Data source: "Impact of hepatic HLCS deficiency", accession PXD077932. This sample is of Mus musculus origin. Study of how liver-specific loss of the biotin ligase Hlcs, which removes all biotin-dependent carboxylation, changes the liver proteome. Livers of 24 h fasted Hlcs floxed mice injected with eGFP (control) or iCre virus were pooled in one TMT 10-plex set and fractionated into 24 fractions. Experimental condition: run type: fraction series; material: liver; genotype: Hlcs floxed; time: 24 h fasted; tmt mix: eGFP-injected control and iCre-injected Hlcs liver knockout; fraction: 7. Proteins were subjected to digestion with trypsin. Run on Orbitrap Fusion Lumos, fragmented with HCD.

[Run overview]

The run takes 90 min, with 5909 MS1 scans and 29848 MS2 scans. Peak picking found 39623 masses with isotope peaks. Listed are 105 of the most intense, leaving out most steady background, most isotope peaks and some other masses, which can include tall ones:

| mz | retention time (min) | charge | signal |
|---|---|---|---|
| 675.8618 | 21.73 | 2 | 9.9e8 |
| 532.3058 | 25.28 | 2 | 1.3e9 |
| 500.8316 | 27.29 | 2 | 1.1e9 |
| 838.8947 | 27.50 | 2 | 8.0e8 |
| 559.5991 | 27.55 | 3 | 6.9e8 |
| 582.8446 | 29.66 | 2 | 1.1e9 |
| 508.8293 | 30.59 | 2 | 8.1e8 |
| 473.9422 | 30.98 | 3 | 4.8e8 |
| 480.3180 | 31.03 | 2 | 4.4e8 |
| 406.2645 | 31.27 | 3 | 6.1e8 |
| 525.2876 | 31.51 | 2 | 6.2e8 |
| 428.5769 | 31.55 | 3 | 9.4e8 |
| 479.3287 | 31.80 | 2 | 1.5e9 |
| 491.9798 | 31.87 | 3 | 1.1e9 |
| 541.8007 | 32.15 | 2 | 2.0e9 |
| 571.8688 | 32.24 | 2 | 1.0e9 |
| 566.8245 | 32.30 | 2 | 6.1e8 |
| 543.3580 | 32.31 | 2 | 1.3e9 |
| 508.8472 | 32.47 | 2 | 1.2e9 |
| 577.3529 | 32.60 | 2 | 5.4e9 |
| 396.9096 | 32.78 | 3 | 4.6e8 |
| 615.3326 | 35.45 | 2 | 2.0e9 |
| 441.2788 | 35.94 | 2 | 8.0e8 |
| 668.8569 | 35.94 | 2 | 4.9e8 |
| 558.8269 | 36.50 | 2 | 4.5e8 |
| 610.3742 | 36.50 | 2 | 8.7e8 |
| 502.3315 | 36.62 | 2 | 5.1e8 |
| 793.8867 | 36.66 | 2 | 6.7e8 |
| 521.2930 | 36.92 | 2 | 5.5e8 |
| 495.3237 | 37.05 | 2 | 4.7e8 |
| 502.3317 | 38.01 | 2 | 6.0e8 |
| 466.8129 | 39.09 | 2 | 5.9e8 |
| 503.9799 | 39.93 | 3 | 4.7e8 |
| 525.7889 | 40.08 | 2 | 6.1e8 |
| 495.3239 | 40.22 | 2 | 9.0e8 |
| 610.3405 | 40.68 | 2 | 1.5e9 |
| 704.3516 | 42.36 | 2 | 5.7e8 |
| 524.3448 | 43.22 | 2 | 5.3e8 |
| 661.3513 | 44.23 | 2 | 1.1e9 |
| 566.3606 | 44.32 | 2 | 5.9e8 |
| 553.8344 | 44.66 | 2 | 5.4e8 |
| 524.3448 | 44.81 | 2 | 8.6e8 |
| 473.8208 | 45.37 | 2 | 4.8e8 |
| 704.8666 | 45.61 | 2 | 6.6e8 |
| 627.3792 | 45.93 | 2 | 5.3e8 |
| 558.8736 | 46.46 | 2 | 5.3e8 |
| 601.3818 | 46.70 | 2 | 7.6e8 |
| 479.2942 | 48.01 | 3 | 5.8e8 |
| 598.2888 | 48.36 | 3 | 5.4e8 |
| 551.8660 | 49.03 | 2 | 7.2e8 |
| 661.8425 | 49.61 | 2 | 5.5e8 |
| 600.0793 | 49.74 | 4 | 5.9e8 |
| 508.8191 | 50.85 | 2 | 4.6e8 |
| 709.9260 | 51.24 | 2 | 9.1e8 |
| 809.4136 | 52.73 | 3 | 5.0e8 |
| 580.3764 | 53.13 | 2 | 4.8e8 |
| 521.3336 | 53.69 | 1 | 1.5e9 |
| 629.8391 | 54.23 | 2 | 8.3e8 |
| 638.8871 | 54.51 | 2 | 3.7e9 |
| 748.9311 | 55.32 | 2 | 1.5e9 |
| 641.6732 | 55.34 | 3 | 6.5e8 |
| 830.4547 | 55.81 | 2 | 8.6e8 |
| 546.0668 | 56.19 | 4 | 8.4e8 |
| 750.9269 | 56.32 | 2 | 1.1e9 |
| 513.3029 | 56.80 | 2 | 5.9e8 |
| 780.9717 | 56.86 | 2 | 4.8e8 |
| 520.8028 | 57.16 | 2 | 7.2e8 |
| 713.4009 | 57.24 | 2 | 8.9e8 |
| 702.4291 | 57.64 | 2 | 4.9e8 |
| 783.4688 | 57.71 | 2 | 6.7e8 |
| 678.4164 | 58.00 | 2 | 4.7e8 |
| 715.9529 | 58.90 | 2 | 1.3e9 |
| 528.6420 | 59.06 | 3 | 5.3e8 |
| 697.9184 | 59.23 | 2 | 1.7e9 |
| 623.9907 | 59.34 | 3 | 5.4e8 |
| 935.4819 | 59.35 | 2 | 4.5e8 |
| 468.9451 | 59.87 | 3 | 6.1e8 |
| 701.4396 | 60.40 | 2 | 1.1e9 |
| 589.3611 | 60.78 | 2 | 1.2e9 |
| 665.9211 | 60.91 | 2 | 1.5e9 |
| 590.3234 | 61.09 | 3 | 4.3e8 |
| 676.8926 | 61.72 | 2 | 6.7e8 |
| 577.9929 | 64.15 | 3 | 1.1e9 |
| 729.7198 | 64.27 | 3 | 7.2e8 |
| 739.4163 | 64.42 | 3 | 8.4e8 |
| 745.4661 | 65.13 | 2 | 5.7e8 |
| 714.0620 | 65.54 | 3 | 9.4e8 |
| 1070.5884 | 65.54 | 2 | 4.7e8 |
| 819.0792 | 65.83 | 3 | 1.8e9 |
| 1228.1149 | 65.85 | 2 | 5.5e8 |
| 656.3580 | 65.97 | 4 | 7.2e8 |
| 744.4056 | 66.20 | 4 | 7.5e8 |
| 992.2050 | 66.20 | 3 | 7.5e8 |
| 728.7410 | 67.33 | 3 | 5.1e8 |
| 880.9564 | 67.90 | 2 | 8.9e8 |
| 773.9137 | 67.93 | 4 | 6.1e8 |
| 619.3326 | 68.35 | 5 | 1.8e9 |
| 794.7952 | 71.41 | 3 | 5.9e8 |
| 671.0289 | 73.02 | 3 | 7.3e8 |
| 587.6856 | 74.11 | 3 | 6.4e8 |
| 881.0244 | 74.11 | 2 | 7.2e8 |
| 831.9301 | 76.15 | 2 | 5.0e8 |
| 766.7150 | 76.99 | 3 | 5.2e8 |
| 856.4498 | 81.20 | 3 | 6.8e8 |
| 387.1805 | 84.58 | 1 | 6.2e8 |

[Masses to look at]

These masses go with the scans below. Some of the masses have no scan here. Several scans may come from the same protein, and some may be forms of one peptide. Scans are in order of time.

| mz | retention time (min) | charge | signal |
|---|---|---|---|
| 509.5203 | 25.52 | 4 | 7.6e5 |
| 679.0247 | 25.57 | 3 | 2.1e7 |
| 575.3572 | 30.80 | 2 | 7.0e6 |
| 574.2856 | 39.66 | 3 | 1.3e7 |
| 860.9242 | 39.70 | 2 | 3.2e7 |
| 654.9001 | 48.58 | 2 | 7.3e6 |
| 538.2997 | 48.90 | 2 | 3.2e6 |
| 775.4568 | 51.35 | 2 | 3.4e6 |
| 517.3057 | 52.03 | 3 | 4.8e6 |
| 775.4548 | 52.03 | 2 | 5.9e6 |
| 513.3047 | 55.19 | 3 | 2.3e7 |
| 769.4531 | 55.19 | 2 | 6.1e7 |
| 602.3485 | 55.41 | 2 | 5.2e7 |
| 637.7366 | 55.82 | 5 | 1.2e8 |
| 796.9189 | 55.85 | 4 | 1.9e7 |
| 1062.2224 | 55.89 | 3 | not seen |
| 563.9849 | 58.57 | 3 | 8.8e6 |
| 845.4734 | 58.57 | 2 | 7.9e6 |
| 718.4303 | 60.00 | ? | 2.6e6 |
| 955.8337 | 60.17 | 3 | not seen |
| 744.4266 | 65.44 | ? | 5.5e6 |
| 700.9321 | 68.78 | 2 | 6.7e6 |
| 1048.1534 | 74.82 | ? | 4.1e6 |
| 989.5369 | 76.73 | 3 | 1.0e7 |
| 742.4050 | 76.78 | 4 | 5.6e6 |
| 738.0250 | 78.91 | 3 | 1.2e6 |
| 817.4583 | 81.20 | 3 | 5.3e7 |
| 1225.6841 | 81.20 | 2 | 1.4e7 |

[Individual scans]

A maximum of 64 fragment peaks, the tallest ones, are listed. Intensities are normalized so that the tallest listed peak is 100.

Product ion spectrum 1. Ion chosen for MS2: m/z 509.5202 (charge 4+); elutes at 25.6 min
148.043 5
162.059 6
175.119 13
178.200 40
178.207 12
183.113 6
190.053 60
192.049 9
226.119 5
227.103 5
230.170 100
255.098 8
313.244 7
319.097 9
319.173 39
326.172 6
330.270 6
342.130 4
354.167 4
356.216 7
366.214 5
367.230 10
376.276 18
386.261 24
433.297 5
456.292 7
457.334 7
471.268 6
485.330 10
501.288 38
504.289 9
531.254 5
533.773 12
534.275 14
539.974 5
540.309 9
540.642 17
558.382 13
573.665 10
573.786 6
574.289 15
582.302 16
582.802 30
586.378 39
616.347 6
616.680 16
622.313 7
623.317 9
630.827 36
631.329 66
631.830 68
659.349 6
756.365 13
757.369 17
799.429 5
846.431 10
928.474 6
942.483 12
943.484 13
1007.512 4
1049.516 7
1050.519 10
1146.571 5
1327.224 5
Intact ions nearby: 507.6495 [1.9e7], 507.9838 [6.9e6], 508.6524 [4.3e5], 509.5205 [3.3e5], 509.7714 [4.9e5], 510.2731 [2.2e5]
Sequence: [Acetyl]-M[Oxidation]EVK[TMT6plex]PPPGRPQPDSGR
How sure: 99%
Protein: Heterogeneous nuclear ribonucleoprotein A3 (Hnrnpa3, Q8BG05)
Identified fragments: 162.06 [a1]; 175.12 [y1]; 190.05 [b1]; 230.17 [intact tag]; 255.10 [b2-CH4SO]; 319.10 [b2]; 319.17 [y3]; 354.17 [b3-CH4SO]; 531.25 [y5]; 533.77 [y10++]; 534.28 [y10++ M+1]; 539.97 [y13+++]; 573.79 [y11-NH3++]; 582.30 [y11++]; 586.38 [int. EVK[TMT6plex]]; 622.31 [y12-NH3++]; 630.83 [y12++]; 756.37 [y7]; 1049.52 [y10-NH3]; 1146.57 [y11-NH3]

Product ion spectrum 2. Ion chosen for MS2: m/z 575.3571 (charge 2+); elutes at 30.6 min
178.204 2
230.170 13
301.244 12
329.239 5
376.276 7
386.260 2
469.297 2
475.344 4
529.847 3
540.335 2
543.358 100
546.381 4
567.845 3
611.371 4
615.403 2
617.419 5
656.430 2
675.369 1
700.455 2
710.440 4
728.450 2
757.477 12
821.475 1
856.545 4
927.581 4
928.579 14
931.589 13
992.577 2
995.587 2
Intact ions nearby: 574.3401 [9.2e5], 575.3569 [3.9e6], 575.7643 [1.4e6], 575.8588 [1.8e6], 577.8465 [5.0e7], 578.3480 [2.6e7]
Sequence: [TMT6plex]-VGM[Oxidation]AAVK[TMT6plex]
How sure: 99%
Protein: Long-chain fatty acid transport protein 5 (Slc27a5, Q4LDG0)
Identified fragments: 230.17 [intact tag]; 301.24 [a1]; 329.24 [b1]; 376.28 [y1]; 386.26 [b2]; 469.30 [b3-CH4SO]; 475.34 [y2]; 540.34 [b4-CH4SO]; 543.36 [prec-CH4SO++]; 546.38 [y3]; 611.37 [b5-CH4SO]; 617.42 [y4]; 675.37 [b5]; 700.46 [y5-CH4SO]; 710.44 [b6-CH4SO]; 757.48 [y6-CH4SO]; 821.48 [y6]

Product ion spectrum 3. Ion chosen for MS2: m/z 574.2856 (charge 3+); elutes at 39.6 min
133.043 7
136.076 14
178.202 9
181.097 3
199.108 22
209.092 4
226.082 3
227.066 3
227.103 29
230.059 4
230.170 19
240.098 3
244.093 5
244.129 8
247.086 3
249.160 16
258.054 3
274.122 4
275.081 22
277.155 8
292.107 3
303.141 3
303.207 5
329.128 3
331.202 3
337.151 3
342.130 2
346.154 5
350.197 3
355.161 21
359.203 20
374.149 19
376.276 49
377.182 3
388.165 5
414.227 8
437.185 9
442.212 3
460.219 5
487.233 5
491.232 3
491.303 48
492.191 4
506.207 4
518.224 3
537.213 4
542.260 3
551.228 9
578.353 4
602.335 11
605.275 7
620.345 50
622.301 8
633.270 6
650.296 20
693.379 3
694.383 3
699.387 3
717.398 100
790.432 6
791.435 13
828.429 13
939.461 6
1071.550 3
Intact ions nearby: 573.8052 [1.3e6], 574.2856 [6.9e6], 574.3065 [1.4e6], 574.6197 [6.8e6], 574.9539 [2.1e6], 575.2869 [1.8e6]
Sequence: YLC[Carbamidomethyl]NVPEQPEDK[TMT6plex]
How sure: 99%
Protein: Long-chain fatty acid transport protein 5 (Slc27a5, Q4LDG0)
Identified fragments: 133.04 [imm. C(cam)]; 136.08 [imm. Y]; 199.11 [int. PE-CO]; 209.09 [int. PE-H2O]; 227.10 [int. PE]; 230.17 [intact tag]; 247.09 [int. C[Carbamidomethyl]N-CO]; 249.16 [a2]; 274.12 [int. LC[Carbamidomethyl]]; 275.08 [int. C[Carbamidomethyl]N]; 277.16 [b2]; 337.15 [int. PEQ-H2O]; 342.13 [int. PED]; 350.20 [y4-H2O++]; 355.16 [int. PEQ]; 359.20 [y4++]; 374.15 [int. C[Carbamidomethyl]NV]; 376.28 [y1]; 388.17 [int. LC[Carbamidomethyl]N]; 414.23 [y5-H2O++]; 437.19 [b3]; 487.23 [int. LC[Carbamidomethyl]NV]; 491.30 [y2]; 551.23 [b4]; 602.34 [y3-H2O]; 620.35 [y3]; 622.30 [a5]; 633.27 [b5-NH3]; 650.30 [b5]; 699.39 [y4-H2O]; 717.40 [y4]; 828.43 [y5-NH3]; 1071.55 [y7]

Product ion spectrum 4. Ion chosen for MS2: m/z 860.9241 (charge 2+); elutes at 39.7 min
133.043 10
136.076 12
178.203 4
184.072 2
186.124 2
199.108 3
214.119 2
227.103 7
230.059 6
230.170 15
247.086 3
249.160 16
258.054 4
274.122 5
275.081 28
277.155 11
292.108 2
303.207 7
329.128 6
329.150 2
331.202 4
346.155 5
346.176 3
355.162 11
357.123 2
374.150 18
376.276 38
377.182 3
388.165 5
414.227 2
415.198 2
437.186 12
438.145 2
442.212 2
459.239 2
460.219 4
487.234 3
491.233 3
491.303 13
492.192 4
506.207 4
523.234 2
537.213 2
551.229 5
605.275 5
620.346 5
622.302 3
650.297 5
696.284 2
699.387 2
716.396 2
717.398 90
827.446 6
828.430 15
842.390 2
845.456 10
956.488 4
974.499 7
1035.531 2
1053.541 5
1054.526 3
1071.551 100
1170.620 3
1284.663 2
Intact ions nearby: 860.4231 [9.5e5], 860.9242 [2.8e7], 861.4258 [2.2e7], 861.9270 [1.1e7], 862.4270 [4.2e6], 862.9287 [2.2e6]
The same neutral mass as scan 3, in a different charge state and at about the same time. Shared peaks include scan 3's b3, b4, b5, y1, y2, y3, y4 and y7.
Sequence: YLC[Carbamidomethyl]NVPEQPEDK[TMT6plex]
How sure: 99%
Protein: Long-chain fatty acid transport protein 5 (Slc27a5, Q4LDG0)
Identified fragments: 133.04 [imm. C(cam)]; 136.08 [imm. Y]; 186.12 [int. NV-CO]; 199.11 [int. PE-CO]; 214.12 [int. NV]; 227.10 [int. PE]; 230.17 [intact tag]; 247.09 [int. C[Carbamidomethyl]N-CO]; 249.16 [a2]; 274.12 [int. LC[Carbamidomethyl]]; 275.08 [int. C[Carbamidomethyl]N]; 277.16 [b2]; 355.16 [int. PEQ]; 374.15 [int. C[Carbamidomethyl]NV]; 376.28 [y1]; 388.17 [int. LC[Carbamidomethyl]N]; 437.19 [b3]; 487.23 [int. LC[Carbamidomethyl]NV]; 491.30 [y2]; 523.23 [a4]; 551.23 [b4]; 620.35 [y3]; 622.30 [a5]; 650.30 [b5]; 696.28 [int. PEQPED]; 699.39 [y4-H2O]; 717.40 [y4]; 827.45 [y5-H2O]; 828.43 [y5-NH3]; 845.46 [y5]; 956.49 [y6-H2O]; 974.50 [y6]; 1053.54 [y7-H2O]; 1054.53 [y7-NH3]; 1071.55 [y7]; 1170.62 [y8]; 1284.66 [y9]

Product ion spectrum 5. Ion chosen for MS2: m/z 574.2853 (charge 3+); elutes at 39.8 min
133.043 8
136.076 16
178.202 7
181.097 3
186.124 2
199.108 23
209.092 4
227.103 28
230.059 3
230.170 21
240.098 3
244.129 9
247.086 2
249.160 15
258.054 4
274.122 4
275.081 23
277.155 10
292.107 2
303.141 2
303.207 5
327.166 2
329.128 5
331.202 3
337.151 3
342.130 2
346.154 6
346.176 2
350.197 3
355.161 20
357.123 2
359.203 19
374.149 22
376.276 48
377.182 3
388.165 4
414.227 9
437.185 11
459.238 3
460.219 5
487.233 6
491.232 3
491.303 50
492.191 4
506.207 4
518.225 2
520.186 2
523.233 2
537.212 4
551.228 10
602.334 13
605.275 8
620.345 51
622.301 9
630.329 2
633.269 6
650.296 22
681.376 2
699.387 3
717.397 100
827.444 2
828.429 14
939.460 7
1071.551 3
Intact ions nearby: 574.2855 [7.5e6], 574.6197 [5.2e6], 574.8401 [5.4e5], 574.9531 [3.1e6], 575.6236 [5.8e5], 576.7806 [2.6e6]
The same neutral mass as scan 4, at another charge and at about the same time. The peaks in common include scan 4's b3, b4, b5, y1, y2, y3, y4 and y7.
Sequence: YLC[Carbamidomethyl]NVPEQPEDK[TMT6plex]
How sure: 99%
Protein: Long-chain fatty acid transport protein 5 (Slc27a5, Q4LDG0)
Identified fragments: 133.04 [imm. C(cam)]; 136.08 [imm. Y]; 199.11 [int. PE-CO]; 209.09 [int. PE-H2O]; 227.10 [int. PE]; 230.17 [intact tag]; 247.09 [int. C[Carbamidomethyl]N-CO]; 249.16 [a2]; 274.12 [int. LC[Carbamidomethyl]]; 275.08 [int. C[Carbamidomethyl]N]; 277.16 [b2]; 337.15 [int. PEQ-H2O]; 342.13 [int. PED]; 350.20 [y4-H2O++]; 355.16 [int. PEQ]; 359.20 [y4++]; 374.15 [int. C[Carbamidomethyl]NV]; 376.28 [y1]; 388.17 [int. LC[Carbamidomethyl]N]; 414.23 [y5-H2O++]; 437.19 [b3]; 487.23 [int. LC[Carbamidomethyl]NV]; 491.30 [y2]; 523.23 [a4]; 551.23 [b4]; 602.33 [y3-H2O]; 620.35 [y3]; 622.30 [a5]; 633.27 [b5-NH3]; 650.30 [b5]; 699.39 [y4-H2O]; 717.40 [y4]; 827.44 [y5-H2O]; 828.43 [y5-NH3]; 1071.55 [y7]

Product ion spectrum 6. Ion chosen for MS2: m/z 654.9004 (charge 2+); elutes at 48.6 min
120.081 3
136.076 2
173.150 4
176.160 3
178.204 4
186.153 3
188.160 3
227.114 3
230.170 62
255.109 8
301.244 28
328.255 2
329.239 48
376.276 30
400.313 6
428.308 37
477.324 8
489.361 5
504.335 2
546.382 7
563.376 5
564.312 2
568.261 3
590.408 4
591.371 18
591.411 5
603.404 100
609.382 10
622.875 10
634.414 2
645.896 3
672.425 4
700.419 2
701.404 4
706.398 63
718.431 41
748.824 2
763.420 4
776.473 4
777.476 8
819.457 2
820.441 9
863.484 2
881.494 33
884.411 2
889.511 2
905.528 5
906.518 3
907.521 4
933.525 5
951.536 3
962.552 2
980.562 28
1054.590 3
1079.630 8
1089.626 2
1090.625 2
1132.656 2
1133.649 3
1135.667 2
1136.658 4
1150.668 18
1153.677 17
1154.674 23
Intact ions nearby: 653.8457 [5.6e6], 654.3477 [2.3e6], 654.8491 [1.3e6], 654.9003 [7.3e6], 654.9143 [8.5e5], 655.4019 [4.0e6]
Sequence: [TMT6plex]-VVYN[Deamidated]GGIK[TMT6plex]
How sure: 99%
Protein: Arsenite methyltransferase (As3mt, Q91WU5)
Identified fragments: 136.08 [imm. Y]; 230.17 [intact tag]; 301.24 [a1]; 329.24 [b1]; 376.28 [y1]; 400.31 [a2]; 428.31 [b2]; 489.36 [y2]; 546.38 [y3]; 563.38 [a3]; 591.37 [b3]; 603.40 [y4]; 645.90 [prec-H2O++]; 701.40 [y5-NH3]; 706.40 [b4]; 718.43 [y5]; 763.42 [b5]; 820.44 [b6]; 881.49 [y6]; 905.53 [a7]; 933.53 [b7]; 980.56 [y7]

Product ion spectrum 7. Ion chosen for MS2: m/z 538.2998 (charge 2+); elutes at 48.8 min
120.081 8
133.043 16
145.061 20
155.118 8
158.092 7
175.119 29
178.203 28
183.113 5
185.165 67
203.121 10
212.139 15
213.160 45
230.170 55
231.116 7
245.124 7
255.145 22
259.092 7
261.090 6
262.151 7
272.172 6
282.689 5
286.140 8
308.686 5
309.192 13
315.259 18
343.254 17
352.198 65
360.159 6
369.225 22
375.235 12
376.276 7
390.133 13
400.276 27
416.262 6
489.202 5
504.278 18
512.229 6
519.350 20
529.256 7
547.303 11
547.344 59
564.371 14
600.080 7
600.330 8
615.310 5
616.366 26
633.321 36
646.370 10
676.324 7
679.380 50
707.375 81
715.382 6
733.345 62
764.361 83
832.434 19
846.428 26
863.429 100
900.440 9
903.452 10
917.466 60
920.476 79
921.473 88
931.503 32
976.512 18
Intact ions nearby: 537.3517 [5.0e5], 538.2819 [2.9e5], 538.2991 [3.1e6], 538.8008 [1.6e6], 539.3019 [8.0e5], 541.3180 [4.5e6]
Sequence: [TMT6plex]-IGFC[Carbamidomethyl]PPR
How sure: 99%
Protein: Arsenite methyltransferase (As3mt, Q91WU5)
Identified fragments: 120.08 [imm. F]; 133.04 [imm. C(cam)]; 158.09 [y1-NH3]; 175.12 [y1]; 230.17 [intact tag]; 255.15 [y2-NH3]; 272.17 [y2]; 315.26 [a1]; 343.25 [b1]; 352.20 [y3-NH3]; 369.23 [y3]; 400.28 [b2]; 512.23 [y4-NH3]; 519.35 [a3]; 529.26 [y4]; 547.34 [b3]; 676.32 [y5]; 679.38 [a4]; 707.38 [b4]; 733.35 [y6]

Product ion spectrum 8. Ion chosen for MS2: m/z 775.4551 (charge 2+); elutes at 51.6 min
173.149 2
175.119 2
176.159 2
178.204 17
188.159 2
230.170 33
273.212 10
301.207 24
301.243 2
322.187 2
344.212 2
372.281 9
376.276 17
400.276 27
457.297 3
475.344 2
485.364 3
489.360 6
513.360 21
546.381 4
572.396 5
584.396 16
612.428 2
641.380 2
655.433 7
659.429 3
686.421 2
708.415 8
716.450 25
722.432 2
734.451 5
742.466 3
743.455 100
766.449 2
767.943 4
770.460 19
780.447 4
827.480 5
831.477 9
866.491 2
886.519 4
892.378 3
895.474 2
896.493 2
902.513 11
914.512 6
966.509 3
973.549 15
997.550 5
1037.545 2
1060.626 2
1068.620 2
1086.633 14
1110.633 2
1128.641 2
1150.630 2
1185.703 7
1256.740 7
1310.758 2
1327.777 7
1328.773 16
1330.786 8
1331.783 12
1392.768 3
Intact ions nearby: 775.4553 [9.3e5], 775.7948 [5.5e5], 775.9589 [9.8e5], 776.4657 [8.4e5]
Sequence: [TMT6plex]-AVLAAN[Deamidated]GSM[Oxidation]LK[TMT6plex]
How sure: 99%
Protein: 3 beta-hydroxysteroid dehydrogenase/Delta 5-->4-isomerase type 2 (Hsd3b2, P26149) (or a close relative)
Identified fragments: 230.17 [intact tag]; 273.21 [a1]; 301.21 [b1]; 372.28 [a2]; 376.28 [y1]; 400.28 [b2]; 485.36 [a3]; 489.36 [y2]; 513.36 [b3]; 572.40 [y3-CH4SO]; 584.40 [b4]; 655.43 [b5]; 659.43 [y4-CH4SO]; 716.45 [y5-CH4SO]; 742.47 [a6]; 743.46 [prec-CH4SO++]; 766.45 [prec-H2O++]; 770.46 [b6]; 780.45 [y5]; 827.48 [b7]; 831.48 [y6-CH4SO]; 886.52 [a8]; 895.47 [y6]; 902.51 [y7-CH4SO]; 914.51 [b8]; 966.51 [y7]; 973.55 [y8-CH4SO]; 997.55 [b9-CH4SO]; 1037.55 [y8]; 1086.63 [y9-CH4SO]; 1110.63 [b10-CH4SO]; 1150.63 [y9]; 1185.70 [y10-CH4SO]

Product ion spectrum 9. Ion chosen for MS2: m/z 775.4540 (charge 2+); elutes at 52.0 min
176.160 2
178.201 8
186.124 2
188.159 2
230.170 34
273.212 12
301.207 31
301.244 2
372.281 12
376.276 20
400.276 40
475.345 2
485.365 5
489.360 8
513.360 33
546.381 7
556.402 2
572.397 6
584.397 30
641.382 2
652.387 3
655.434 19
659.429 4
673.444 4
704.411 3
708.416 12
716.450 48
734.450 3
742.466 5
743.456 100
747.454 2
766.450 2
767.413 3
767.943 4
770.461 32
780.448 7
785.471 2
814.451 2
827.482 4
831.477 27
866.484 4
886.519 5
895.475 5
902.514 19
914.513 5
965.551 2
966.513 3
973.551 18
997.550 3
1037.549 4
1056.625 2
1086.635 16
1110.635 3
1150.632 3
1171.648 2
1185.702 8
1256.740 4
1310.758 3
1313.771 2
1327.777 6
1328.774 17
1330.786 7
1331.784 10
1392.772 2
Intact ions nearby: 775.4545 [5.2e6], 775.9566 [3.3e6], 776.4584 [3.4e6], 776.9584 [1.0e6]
The same precursor as scan 8 and at about the same time. Recurring here: that scan's b8, y1, y2, y5, y6, y7, y8 and y9.
Sequence: [TMT6plex]-AVLAAN[Deamidated]GSM[Oxidation]LK[TMT6plex]
How sure: 99%
Protein: 3 beta-hydroxysteroid dehydrogenase/Delta 5-->4-isomerase type 2 (Hsd3b2, P26149) (or a close relative)
Identified fragments: 230.17 [intact tag]; 273.21 [a1]; 301.21 [b1]; 372.28 [a2]; 376.28 [y1]; 400.28 [b2]; 485.37 [a3]; 489.36 [y2]; 513.36 [b3]; 556.40 [a4]; 572.40 [y3-CH4SO]; 584.40 [b4]; 655.43 [b5]; 659.43 [y4-CH4SO]; 716.45 [y5-CH4SO]; 742.47 [a6]; 743.46 [prec-CH4SO++]; 766.45 [prec-H2O++]; 770.46 [b6]; 780.45 [y5]; 827.48 [b7]; 831.48 [y6-CH4SO]; 886.52 [a8]; 895.48 [y6]; 902.51 [y7-CH4SO]; 914.51 [b8]; 966.51 [y7]; 973.55 [y8-CH4SO]; 997.55 [b9-CH4SO]; 1037.55 [y8]; 1086.64 [y9-CH4SO]; 1110.64 [b10-CH4SO]; 1150.63 [y9]; 1185.70 [y10-CH4SO]

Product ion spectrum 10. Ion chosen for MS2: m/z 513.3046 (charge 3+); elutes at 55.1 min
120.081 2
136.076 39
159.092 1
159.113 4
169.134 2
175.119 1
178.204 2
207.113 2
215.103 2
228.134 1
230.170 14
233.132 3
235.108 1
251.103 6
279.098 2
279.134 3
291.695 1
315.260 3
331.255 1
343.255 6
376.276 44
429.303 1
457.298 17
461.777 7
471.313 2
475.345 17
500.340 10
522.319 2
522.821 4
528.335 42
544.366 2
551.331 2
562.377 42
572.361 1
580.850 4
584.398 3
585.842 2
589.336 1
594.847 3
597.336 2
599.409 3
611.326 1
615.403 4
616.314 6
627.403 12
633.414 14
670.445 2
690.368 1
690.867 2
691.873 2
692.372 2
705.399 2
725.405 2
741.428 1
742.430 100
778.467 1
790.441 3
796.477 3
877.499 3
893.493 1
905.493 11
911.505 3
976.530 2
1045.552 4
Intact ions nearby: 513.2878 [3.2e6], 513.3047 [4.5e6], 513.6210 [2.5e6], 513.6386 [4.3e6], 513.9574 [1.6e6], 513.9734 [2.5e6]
Sequence: [TMT6plex]-INAVDYASVK[TMT6plex]
How sure: 99%
Protein: Putative protein-lysine deacylase ABHD14B (Abhd14b, Q8VCR7)
Identified fragments: 136.08 [imm. Y]; 207.11 [int. YA-CO]; 215.10 [int. VD]; 230.17 [intact tag]; 235.11 [int. YA]; 251.10 [int. DY-CO]; 279.10 [int. DY]; 315.26 [a1]; 343.26 [b1]; 376.28 [y1]; 429.30 [a2]; 457.30 [b2]; 475.35 [y2]; 500.34 [a3]; 528.34 [b3]; 544.37 [y3-H2O]; 562.38 [y3]; 599.41 [a4]; 615.40 [y4-H2O]; 627.40 [b4]; 633.41 [y4]; 725.41 [b5-NH3]; 742.43 [b5]; 778.47 [y5-H2O]; 796.48 [y5]; 877.50 [a6]; 893.49 [y6-H2O]; 905.49 [b6]; 911.51 [y6]; 976.53 [b7]; 1045.55 [b8-H2O]

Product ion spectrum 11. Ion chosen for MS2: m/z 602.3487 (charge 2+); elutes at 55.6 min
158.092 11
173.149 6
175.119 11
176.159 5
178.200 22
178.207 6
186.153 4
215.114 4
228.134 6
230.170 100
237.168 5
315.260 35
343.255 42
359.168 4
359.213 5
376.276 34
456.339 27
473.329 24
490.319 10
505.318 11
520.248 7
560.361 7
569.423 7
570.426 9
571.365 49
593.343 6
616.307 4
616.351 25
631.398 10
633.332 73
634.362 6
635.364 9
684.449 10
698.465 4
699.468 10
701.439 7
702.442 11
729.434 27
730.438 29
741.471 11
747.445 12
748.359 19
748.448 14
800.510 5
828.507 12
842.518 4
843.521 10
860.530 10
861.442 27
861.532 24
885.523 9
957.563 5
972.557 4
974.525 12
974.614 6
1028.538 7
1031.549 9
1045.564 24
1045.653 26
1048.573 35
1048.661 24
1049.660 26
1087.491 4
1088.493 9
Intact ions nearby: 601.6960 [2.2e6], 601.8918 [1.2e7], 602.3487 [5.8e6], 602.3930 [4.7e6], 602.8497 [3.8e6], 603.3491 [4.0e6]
Sequence: [TMT6plex]-ILDLGSGSGR
How sure: 99%
Protein: Arsenite methyltransferase (As3mt, Q91WU5)
Identified fragments: 158.09 [y1-NH3]; 175.12 [y1]; 215.11 [y2-NH3]; 230.17 [intact tag]; 315.26 [a1]; 343.26 [b1]; 359.17 [y4-NH3]; 456.34 [b2]; 520.25 [y6]; 571.37 [b3]; 593.34 [prec-H2O++]; 616.31 [y7-NH3]; 633.33 [y7]; 684.45 [b4]; 741.47 [b5]; 748.36 [y8]; 800.51 [a6]; 828.51 [b6]; 861.44 [y9]; 885.52 [b7]; 972.56 [b8]

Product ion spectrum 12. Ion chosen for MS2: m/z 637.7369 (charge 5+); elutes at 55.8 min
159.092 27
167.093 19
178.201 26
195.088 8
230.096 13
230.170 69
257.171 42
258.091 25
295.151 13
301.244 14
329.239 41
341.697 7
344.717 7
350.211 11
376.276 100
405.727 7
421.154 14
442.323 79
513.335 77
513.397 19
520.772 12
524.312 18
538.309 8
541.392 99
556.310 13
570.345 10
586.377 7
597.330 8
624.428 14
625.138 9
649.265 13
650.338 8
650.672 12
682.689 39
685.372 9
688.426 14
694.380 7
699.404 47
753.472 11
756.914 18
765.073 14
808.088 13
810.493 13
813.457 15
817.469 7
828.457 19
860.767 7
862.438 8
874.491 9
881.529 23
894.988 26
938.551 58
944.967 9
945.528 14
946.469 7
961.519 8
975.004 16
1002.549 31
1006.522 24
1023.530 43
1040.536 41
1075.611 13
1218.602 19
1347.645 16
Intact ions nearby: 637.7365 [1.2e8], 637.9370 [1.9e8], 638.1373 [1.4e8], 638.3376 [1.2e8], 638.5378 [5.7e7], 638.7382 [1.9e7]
Sequence: [TMT6plex]-VLVM[Oxidation]EGAGHPC[Carbamidomethyl]YLDK[TMT6plex]PDEWHK[TMT6plex]
How sure: 99%
Protein: Putative protein-lysine deacylase ABHD14B (Abhd14b, Q8VCR7)
Identified fragments: 159.09 [imm. W]; 167.09 [int. GH-CO]; 195.09 [int. GH]; 230.10 [int. PC[Carbamidomethyl]-CO]; 230.17 [intact tag]; 257.17 [y2++]; 258.09 [int. PC[Carbamidomethyl]]; 301.24 [a1]; 329.24 [b1]; 341.70 [y3-NH3++]; 350.21 [y3++]; 376.28 [y1]; 405.73 [y4-H2O++]; 421.15 [int. PC[Carbamidomethyl]Y]; 442.32 [b2]; 513.34 [y2]; 513.40 [a3]; 520.77 [y6++]; 541.39 [b3]; 570.35 [int. DK[TMT6plex]P]; 586.38 [int. LDK[TMT6plex]]; 624.43 [b4-CH4SO]; 649.27 [int. PC[Carbamidomethyl]YLD]; 650.34 [y11+++]; 650.67 [y11+++ M+1]; 682.69 [y12+++]; 685.37 [int. DK[TMT6plex]PD]; 688.43 [b4]; 753.47 [b5-CH4SO]; 756.91 [y8++]; 810.49 [b6-CH4SO]; 813.46 [y9++]; 817.47 [b5]; 828.46 [y4]; 874.49 [b6]; 881.53 [b7-CH4SO]; 894.99 [y10++]; 938.55 [b8-CH4SO]; 945.53 [b7]; 975.00 [y11++]; 1002.55 [b8]; 1006.52 [int. PC[Carbamidomethyl]YLDK[TMT6plex]]; 1023.53 [y12++]; 1040.54 [y6]; 1075.61 [b9-CH4SO]

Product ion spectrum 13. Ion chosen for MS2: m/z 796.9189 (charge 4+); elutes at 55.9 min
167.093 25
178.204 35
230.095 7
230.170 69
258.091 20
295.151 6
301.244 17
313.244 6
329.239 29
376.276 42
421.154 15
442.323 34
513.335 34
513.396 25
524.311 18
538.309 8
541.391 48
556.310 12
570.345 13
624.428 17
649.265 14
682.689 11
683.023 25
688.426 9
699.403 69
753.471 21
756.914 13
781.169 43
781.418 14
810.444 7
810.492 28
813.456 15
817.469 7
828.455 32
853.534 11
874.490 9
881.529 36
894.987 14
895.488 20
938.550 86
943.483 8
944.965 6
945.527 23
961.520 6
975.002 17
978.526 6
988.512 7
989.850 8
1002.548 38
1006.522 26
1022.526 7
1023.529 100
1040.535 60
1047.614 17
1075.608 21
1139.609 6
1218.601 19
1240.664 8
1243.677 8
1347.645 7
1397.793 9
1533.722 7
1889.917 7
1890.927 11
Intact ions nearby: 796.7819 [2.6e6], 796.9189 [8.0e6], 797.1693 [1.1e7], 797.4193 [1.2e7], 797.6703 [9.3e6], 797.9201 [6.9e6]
The same neutral mass as scan 12, in a different charge state and at about the same time. The peaks in common include that scan's y4, y6, y8++, y9++, y10++, y11++, y12++ and y12+++.
Sequence: [TMT6plex]-VLVM[Oxidation]EGAGHPC[Carbamidomethyl]YLDK[TMT6plex]PDEWHK[TMT6plex]
How sure: 99%
Protein: Putative protein-lysine deacylase ABHD14B (Abhd14b, Q8VCR7)
Identified fragments: 230.10 [int. PC[Carbamidomethyl]-CO]; 230.17 [intact tag]; 258.09 [int. PC[Carbamidomethyl]]; 301.24 [a1]; 329.24 [b1]; 376.28 [y1]; 421.15 [int. PC[Carbamidomethyl]Y]; 442.32 [b2]; 513.34 [y2]; 513.40 [a3]; 541.39 [b3]; 570.35 [int. DK[TMT6plex]P]; 624.43 [b4-CH4SO]; 649.27 [int. PC[Carbamidomethyl]YLD]; 682.69 [y12+++]; 683.02 [y12+++ M+1]; 688.43 [b4]; 753.47 [b5-CH4SO]; 756.91 [y8++]; 810.44 [y4-H2O]; 810.49 [b6-CH4SO]; 813.46 [y9++]; 817.47 [b5]; 828.46 [y4]; 874.49 [b6]; 881.53 [b7-CH4SO]; 894.99 [y10++]; 895.49 [y10++ M+1]; 938.55 [b8-CH4SO]; 943.48 [y5]; 945.53 [b7]; 975.00 [y11++]; 1002.55 [b8]; 1006.52 [int. PC[Carbamidomethyl]YLDK[TMT6plex]]; 1022.53 [y6-H2O]; 1023.53 [y12++]; 1040.54 [y6]; 1075.61 [b9-CH4SO]; 1139.61 [b9]; 1397.79 [y7]

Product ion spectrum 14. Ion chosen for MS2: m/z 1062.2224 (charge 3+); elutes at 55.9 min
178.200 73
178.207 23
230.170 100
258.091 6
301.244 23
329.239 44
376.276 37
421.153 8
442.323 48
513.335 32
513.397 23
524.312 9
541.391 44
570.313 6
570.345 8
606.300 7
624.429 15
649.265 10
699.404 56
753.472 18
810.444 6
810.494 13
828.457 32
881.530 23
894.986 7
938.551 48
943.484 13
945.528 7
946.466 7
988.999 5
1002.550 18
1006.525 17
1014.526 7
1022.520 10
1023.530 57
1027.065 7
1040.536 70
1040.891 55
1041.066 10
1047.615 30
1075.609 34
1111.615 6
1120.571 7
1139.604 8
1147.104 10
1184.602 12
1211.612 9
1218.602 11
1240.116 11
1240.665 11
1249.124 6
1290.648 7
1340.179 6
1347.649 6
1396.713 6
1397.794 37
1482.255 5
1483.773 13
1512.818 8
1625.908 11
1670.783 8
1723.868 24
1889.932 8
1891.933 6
Same neutral mass as scan 13, at another charge and at about the same time. Shared peaks include that scan's y1, y2, y4, y5, y6, y7, y10++ and y12++.
Sequence: [TMT6plex]-VLVM[Oxidation]EGAGHPC[Carbamidomethyl]YLDK[TMT6plex]PDEWHK[TMT6plex]
How sure: 99%
Protein: Putative protein-lysine deacylase ABHD14B (Abhd14b, Q8VCR7)
Identified fragments: 230.17 [intact tag]; 258.09 [int. PC[Carbamidomethyl]]; 301.24 [a1]; 329.24 [b1]; 376.28 [y1]; 421.15 [int. PC[Carbamidomethyl]Y]; 442.32 [b2]; 513.34 [y2]; 513.40 [a3]; 541.39 [b3]; 570.31 [b9++]; 570.35 [int. DK[TMT6plex]P]; 624.43 [b4-CH4SO]; 649.27 [int. PC[Carbamidomethyl]YLD]; 753.47 [b5-CH4SO]; 810.44 [y4-H2O]; 810.49 [b6-CH4SO]; 828.46 [y4]; 881.53 [b7-CH4SO]; 894.99 [y10++]; 938.55 [b8-CH4SO]; 943.48 [y5]; 945.53 [b7]; 1002.55 [b8]; 1006.53 [int. PC[Carbamidomethyl]YLDK[TMT6plex]]; 1014.53 [y12-H2O++]; 1022.52 [y6-H2O]; 1023.53 [y12++]; 1040.54 [y6]; 1040.89 [prec-CH4SO+++]; 1075.61 [b9-CH4SO]; 1111.62 [a9]; 1120.57 [y14++]; 1139.60 [b9]; 1184.60 [y16++]; 1240.12 [y17-H2O++]; 1249.12 [y17++]; 1397.79 [y7]; 1512.82 [y8]; 1625.91 [y9]; 1723.87 [b14-CH4SO]

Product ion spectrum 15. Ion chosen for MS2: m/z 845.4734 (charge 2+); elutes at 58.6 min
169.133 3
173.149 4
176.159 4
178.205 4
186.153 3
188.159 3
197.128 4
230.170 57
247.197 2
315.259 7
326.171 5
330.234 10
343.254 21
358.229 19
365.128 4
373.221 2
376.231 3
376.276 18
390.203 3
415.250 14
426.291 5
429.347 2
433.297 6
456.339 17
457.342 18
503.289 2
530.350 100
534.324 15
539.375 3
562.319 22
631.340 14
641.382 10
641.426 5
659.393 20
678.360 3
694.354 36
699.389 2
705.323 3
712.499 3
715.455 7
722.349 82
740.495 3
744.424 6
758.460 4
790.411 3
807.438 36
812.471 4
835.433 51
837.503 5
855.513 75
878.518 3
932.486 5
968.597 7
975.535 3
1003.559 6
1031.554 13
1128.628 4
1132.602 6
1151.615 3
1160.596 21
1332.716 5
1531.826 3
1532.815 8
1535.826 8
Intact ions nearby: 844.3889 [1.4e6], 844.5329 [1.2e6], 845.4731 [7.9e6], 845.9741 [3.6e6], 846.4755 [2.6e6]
Sequence: [TMT6plex]-QGFC[Carbamidomethyl]IPVEPGK[TMT6plex]
How sure: 99%
Protein: Long-chain fatty acid transport protein 5 (Slc27a5, Q4LDG0)
Identified fragments: 169.13 [int. PV-CO]; 197.13 [int. PV]; 230.17 [intact tag]; 326.17 [int. PVE]; 330.23 [a1]; 358.23 [b1]; 365.13 [int. GFC[Carbamidomethyl]]; 376.28 [y1]; 415.25 [b2]; 433.30 [y2]; 530.35 [y3]; 534.32 [a3]; 562.32 [b3]; 641.38 [y4-H2O]; 659.39 [y4]; 694.35 [a4]; 705.32 [b4-NH3]; 722.35 [b4]; 758.46 [y5]; 807.44 [a5]; 835.43 [b5]; 837.50 [y6-H2O]; 855.51 [y6]; 932.49 [b6]; 968.60 [y7]; 1003.56 [a7]; 1031.55 [b7]; 1128.63 [y8]; 1132.60 [a8]; 1160.60 [b8]; 1332.72 [y10]

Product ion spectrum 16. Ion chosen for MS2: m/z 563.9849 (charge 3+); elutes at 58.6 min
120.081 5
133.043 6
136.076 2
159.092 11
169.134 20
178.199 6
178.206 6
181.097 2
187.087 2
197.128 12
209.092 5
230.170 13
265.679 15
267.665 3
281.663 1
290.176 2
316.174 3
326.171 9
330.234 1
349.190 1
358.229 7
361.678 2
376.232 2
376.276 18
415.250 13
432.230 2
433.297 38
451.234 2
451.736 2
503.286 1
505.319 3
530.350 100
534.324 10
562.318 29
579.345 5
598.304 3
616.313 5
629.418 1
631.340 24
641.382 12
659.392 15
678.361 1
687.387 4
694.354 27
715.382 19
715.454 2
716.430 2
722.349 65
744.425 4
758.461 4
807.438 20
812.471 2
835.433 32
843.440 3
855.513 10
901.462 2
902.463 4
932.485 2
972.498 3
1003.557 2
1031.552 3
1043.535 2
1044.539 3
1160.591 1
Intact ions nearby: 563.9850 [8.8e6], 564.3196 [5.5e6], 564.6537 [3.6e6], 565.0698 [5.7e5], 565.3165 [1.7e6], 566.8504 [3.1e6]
Same neutral mass as scan 15, at another charge and at about the same time. The peaks in common include scan 15's b7, b8, y1, y2, y3, y4, y5 and y6.
Sequence: [TMT6plex]-QGFC[Carbamidomethyl]IPVEPGK[TMT6plex]
How sure: 99%
Protein: Long-chain fatty acid transport protein 5 (Slc27a5, Q4LDG0)
Identified fragments: 120.08 [imm. F]; 133.04 [imm. C(cam)]; 169.13 [int. PV-CO]; 197.13 [int. PV]; 230.17 [intact tag]; 265.68 [y3++]; 326.17 [int. PVE]; 330.23 [a1]; 358.23 [b1]; 376.28 [y1]; 415.25 [b2]; 433.30 [y2]; 530.35 [y3]; 534.32 [a3]; 562.32 [b3]; 641.38 [y4-H2O]; 659.39 [y4]; 694.35 [a4]; 722.35 [b4]; 758.46 [y5]; 807.44 [a5]; 835.43 [b5]; 855.51 [y6]; 932.49 [b6]; 1003.56 [a7]; 1031.55 [b7]; 1160.59 [b8]

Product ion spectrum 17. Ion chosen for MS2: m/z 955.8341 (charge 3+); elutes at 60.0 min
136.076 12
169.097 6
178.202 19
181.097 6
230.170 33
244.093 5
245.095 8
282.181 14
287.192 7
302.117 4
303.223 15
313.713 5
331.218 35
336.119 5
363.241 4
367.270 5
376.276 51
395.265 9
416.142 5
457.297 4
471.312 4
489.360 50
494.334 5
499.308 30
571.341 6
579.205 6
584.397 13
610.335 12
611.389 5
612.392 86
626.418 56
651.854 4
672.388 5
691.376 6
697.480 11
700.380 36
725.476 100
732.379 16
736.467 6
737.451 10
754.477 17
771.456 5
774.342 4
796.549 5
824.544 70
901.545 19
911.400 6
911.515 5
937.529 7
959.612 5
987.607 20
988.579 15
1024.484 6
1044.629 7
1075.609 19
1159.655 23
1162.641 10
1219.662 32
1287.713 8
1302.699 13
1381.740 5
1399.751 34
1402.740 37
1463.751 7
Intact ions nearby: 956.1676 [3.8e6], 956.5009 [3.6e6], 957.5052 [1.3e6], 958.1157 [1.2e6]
Sequence: [TMT6plex]-TPALIVYGDQDPM[Oxidation]GSSSFQHLK[TMT6plex]
How sure: 99%
Protein: Putative protein-lysine deacylase ABHD14B (Abhd14b, Q8VCR7)
Identified fragments: 136.08 [imm. Y]; 169.10 [int. PA]; 230.17 [intact tag]; 244.09 [int. DQ]; 245.10 [int. PM[Oxidation]]; 282.18 [int. PAL]; 302.12 [int. PM[Oxidation]G]; 303.22 [a1]; 313.71 [y3++]; 331.22 [b1]; 336.12 [int. YGD]; 376.28 [y1]; 395.27 [int. PALI]; 416.14 [int. GDQD]; 471.31 [a3]; 489.36 [y2]; 494.33 [int. PALIV]; 499.31 [b3]; 584.40 [a4]; 610.34 [y9++]; 612.39 [b4]; 626.42 [y3]; 697.48 [a5]; 700.38 [y11-CH4SO++]; 725.48 [b5]; 732.38 [y11++]; 736.47 [y4-H2O]; 737.45 [y4-NH3]; 754.48 [y4]; 796.55 [a6]; 824.54 [b6]; 901.55 [y5]; 959.61 [a7]; 987.61 [b7]; 988.58 [y6]; 1044.63 [b8]; 1075.61 [y7]; 1159.66 [b9]; 1162.64 [y8]; 1219.66 [y9]; 1287.71 [b10]; 1302.70 [y10-CH4SO]; 1399.75 [y11-CH4SO]; 1402.74 [b11]; 1463.75 [y11]

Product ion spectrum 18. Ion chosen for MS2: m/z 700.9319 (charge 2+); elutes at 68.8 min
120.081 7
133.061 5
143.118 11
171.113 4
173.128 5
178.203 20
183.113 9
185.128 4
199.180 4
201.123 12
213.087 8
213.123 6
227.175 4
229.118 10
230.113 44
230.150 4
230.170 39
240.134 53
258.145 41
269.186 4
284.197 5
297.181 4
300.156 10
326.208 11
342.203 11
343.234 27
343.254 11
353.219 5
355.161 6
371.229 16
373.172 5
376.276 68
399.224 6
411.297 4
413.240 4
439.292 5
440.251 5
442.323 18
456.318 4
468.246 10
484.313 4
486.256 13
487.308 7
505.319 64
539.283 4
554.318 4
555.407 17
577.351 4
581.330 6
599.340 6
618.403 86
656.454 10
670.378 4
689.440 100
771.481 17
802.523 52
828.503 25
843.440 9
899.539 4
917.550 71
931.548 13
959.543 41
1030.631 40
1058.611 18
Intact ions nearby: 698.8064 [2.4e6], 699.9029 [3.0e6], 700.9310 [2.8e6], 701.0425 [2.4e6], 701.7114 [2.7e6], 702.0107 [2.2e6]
Sequence: LSGLLDLALEK[TMT6plex]
How sure: 99%
Protein: Alpha-amylase 1 (Amy1, P00687)
Identified fragments: 143.12 [int. GL-CO]; 171.11 [int. GL]; 173.13 [a2]; 183.11 [b2-H2O]; 185.13 [int. LA]; 199.18 [int. LL-CO]; 201.12 [b2]; 227.18 [int. LL]; 229.12 [int. LD]; 230.15 [a3]; 230.17 [intact tag]; 240.13 [b3-H2O]; 258.15 [b3]; 284.20 [int. GLL]; 300.16 [int. DLA]; 342.20 [int. LLD]; 343.23 [a4]; 353.22 [b4-H2O]; 371.23 [b4]; 376.28 [y1]; 399.22 [int. GLLD]; 413.24 [int. LDLA]; 456.32 [a5]; 484.31 [b5]; 487.31 [y2-H2O]; 505.32 [y2]; 581.33 [b6-H2O]; 599.34 [b6]; 618.40 [y3]; 689.44 [y4]; 802.52 [y5]; 899.54 [y6-H2O]; 917.55 [y6]; 1030.63 [y7]

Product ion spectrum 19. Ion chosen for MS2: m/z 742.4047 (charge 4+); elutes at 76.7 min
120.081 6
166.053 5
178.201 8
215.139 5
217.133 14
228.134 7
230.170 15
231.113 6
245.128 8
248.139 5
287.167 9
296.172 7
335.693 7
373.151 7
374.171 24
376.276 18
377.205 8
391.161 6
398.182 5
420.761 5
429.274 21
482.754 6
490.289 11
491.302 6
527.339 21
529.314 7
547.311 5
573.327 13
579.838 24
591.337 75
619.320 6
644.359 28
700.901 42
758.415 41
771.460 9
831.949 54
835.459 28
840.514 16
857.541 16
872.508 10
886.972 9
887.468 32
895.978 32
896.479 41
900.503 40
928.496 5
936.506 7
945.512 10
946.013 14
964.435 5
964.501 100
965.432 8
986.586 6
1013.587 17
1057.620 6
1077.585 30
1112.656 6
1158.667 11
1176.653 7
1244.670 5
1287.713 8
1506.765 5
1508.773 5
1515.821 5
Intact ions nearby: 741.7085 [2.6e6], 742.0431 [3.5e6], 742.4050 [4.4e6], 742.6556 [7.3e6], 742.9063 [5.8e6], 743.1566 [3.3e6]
Sequence: [TMT6plex]-M[Oxidation]LTPFELVQFDIETAEPLRDK[TMT6plex]
How sure: 99%
Protein: Long-chain fatty acid transport protein 5 (Slc27a5, Q4LDG0)
Identified fragments: 120.08 [imm. F]; 215.14 [int. LT]; 217.13 [int. PF-CO]; 228.13 [int. VQ]; 230.17 [intact tag]; 245.13 [int. PF]; 374.17 [int. PFE]; 376.28 [y1]; 377.21 [b1]; 391.16 [int. QFD]; 420.76 [y5-NH3++]; 429.27 [y5++]; 490.29 [b2]; 491.30 [y2]; 527.34 [b3-CH4SO]; 529.31 [y7++]; 573.33 [b3-H2O]; 579.84 [y8++]; 591.34 [b3]; 644.36 [y9++]; 700.90 [y10++]; 758.42 [y11++]; 771.46 [b5-CH4SO]; 831.95 [y12++]; 835.46 [b5]; 840.51 [y5-NH3]; 857.54 [y5]; 886.97 [y13-H2O++]; 887.47 [y13-NH3++]; 895.98 [y13++]; 896.48 [y13++ M+1]; 900.50 [b6-CH4SO]; 936.51 [y14-H2O++]; 945.51 [y14++]; 946.01 [y14++ M+1]; 964.50 [b6]; 986.59 [y6]; 1013.59 [b7-CH4SO]; 1057.62 [y7]; 1077.59 [b7]; 1112.66 [b8-CH4SO]; 1158.67 [y8]; 1176.65 [b8]; 1287.71 [y9]; 1515.82 [y11]

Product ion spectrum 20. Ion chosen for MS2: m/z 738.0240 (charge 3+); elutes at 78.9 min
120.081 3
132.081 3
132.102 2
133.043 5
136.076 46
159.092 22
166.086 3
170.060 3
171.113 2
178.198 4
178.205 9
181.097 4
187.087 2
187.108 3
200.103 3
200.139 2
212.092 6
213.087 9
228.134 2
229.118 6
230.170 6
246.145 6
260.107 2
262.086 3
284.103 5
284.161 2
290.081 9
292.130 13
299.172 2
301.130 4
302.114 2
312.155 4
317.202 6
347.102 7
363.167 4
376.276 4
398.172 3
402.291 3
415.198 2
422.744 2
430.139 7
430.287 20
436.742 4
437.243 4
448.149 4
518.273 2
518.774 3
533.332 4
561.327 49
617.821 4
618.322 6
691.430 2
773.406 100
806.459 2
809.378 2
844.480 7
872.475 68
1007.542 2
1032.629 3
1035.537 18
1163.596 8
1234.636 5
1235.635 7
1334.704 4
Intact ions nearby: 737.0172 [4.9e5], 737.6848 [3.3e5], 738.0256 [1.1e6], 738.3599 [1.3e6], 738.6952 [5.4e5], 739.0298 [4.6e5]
Sequence: [TMT6plex]-SLMPDVYQAVC[Carbamidomethyl]EGTWNL
How sure: 99%
Protein: Long-chain fatty acid transport protein 5 (Slc27a5, Q4LDG0)
Identified fragments: 132.10 [y1]; 133.04 [imm. C(cam)]; 136.08 [imm. Y]; 159.09 [imm. W]; 171.11 [int. AV]; 200.10 [int. QA]; 213.09 [int. PD]; 228.13 [y2-H2O]; 229.12 [y2-NH3]; 230.17 [intact tag]; 246.15 [y2]; 260.11 [int. VC[Carbamidomethyl]]; 262.09 [int. C[Carbamidomethyl]E-CO]; 290.08 [int. C[Carbamidomethyl]E]; 292.13 [int. YQ]; 299.17 [int. QAV]; 301.13 [int. WN]; 312.16 [int. PDV]; 317.20 [b1]; 347.10 [int. C[Carbamidomethyl]EG]; 363.17 [int. YQA]; 402.29 [a2]; 415.20 [y3-NH3]; 430.29 [b2]; 448.15 [int. C[Carbamidomethyl]EGT]; 533.33 [a3]; 561.33 [b3]; 773.41 [b5]; 844.48 [a6]; 872.48 [b6]; 1007.54 [a7]; 1035.54 [b7]; 1163.60 [b8]; 1234.64 [b9]; 1235.64 [b9 M+1]

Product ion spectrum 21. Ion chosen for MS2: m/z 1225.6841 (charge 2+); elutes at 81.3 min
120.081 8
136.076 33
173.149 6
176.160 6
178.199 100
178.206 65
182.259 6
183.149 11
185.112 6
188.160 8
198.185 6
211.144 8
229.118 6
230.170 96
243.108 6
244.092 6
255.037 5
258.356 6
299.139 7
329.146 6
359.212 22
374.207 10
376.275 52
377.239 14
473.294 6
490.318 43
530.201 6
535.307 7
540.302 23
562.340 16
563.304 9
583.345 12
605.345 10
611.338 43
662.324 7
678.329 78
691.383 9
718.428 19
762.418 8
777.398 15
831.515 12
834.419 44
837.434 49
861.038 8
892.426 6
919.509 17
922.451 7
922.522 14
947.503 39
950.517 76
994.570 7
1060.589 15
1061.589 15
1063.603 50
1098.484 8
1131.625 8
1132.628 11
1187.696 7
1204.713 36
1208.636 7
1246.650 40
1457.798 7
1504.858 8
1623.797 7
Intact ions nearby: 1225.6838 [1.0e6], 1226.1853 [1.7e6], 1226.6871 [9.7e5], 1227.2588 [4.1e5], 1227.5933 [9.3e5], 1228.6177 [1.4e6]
Sequence: [TMT6plex]-EGFDVGIIADPLYILDNK[TMT6plex]
How sure: 99%
Protein: Long-chain fatty acid transport protein 5 (Slc27a5, Q4LDG0)
Identified fragments: 120.08 [imm. F]; 136.08 [imm. Y]; 230.17 [intact tag]; 359.21 [b1]; 374.21 [int. PLY]; 376.28 [y1]; 473.29 [y2-NH3]; 490.32 [y2]; 535.31 [a3]; 563.30 [b3]; 605.35 [y3]; 678.33 [b4]; 718.43 [y4]; 777.40 [b5]; 831.52 [y5]; 834.42 [b6]; 919.51 [a7]; 947.50 [b7]; 994.57 [y6]; 1060.59 [b8]; 1061.59 [b8 M+1]; 1131.63 [b9]; 1132.63 [b9 M+1]; 1187.70 [y8-NH3]; 1204.71 [y8]; 1246.65 [b10]

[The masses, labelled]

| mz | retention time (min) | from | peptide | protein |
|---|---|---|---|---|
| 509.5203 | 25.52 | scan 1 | [Acetyl]-M[Oxidation]EVK[TMT6plex]PPPGRPQPDSGR | Hnrnpa3 |
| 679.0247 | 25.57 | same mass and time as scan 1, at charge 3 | [Acetyl]-M[Oxidation]EVK[TMT6plex]PPPGRPQPDSGR | Hnrnpa3 |
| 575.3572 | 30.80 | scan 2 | [TMT6plex]-VGM[Oxidation]AAVK[TMT6plex] | Slc27a5 |
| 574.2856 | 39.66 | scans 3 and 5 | YLC[Carbamidomethyl]NVPEQPEDK[TMT6plex] | Slc27a5 |
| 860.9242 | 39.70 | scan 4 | YLC[Carbamidomethyl]NVPEQPEDK[TMT6plex] | Slc27a5 |
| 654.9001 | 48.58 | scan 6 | [TMT6plex]-VVYN[Deamidated]GGIK[TMT6plex] | As3mt |
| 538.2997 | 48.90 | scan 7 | [TMT6plex]-IGFC[Carbamidomethyl]PPR | As3mt |
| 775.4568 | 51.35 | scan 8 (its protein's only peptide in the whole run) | [TMT6plex]-AVLAAN[Deamidated]GSM[Oxidation]LK[TMT6plex] | Hsd3b2 (or a close relative) (rests on one peptide) |
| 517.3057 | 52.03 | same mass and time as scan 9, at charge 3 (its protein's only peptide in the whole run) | [TMT6plex]-AVLAAN[Deamidated]GSM[Oxidation]LK[TMT6plex] | Hsd3b2 (or a close relative) (rests on one peptide) |
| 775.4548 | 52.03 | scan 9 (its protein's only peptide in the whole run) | [TMT6plex]-AVLAAN[Deamidated]GSM[Oxidation]LK[TMT6plex] | Hsd3b2 (or a close relative) (rests on one peptide) |
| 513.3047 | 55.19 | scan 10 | [TMT6plex]-INAVDYASVK[TMT6plex] | Abhd14b |
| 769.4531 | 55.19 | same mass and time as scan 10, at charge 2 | [TMT6plex]-INAVDYASVK[TMT6plex] | Abhd14b |
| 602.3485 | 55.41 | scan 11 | [TMT6plex]-ILDLGSGSGR | As3mt |
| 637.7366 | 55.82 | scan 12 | [TMT6plex]-VLVM[Oxidation]EGAGHPC[Carbamidomethyl]YLDK[TMT6plex]PDEWHK[TMT6plex] | Abhd14b |
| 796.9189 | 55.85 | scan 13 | [TMT6plex]-VLVM[Oxidation]EGAGHPC[Carbamidomethyl]YLDK[TMT6plex]PDEWHK[TMT6plex] | Abhd14b |
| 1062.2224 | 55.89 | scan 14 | [TMT6plex]-VLVM[Oxidation]EGAGHPC[Carbamidomethyl]YLDK[TMT6plex]PDEWHK[TMT6plex] | Abhd14b |
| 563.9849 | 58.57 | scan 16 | [TMT6plex]-QGFC[Carbamidomethyl]IPVEPGK[TMT6plex] | Slc27a5 |
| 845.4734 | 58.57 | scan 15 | [TMT6plex]-QGFC[Carbamidomethyl]IPVEPGK[TMT6plex] | Slc27a5 |
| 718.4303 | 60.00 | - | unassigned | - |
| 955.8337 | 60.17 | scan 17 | [TMT6plex]-TPALIVYGDQDPM[Oxidation]GSSSFQHLK[TMT6plex] | Abhd14b |
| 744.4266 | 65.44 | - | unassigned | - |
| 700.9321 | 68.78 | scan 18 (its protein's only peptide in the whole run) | LSGLLDLALEK[TMT6plex] | Amy1 (rests on one peptide) |
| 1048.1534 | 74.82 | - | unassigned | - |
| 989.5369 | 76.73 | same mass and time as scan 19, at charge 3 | [TMT6plex]-M[Oxidation]LTPFELVQFDIETAEPLRDK[TMT6plex] | Slc27a5 |
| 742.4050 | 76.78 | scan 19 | [TMT6plex]-M[Oxidation]LTPFELVQFDIETAEPLRDK[TMT6plex] | Slc27a5 |
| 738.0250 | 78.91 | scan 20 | [TMT6plex]-SLMPDVYQAVC[Carbamidomethyl]EGTWNL | Slc27a5 |
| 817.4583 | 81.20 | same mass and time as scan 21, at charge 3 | [TMT6plex]-EGFDVGIIADPLYILDNK[TMT6plex] | Slc27a5 |
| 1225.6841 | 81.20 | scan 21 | [TMT6plex]-EGFDVGIIADPLYILDNK[TMT6plex] | Slc27a5 |

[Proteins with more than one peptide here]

- Scans 2, 3, 4, 5, 15, 16, 19, 20 and 21: 6 peptides of Long-chain fatty acid transport protein 5 (Slc27a5, Q4LDG0). These scans cover residues 387-398, 459-490, 593-599, 650-667 and 673-689 of its 689 residues.
- Scans 6, 7 and 11: 3 peptides of Arsenite methyltransferase (As3mt, Q91WU5). These scans cover residues 75-84, 224-230 and 274-281 of its 376 residues.
- Scans 10, 12, 13, 14 and 17: 3 peptides of Putative protein-lysine deacylase ABHD14B (Abhd14b, Q8VCR7). These scans cover residues 142-173 and 180-200 of its 210 residues.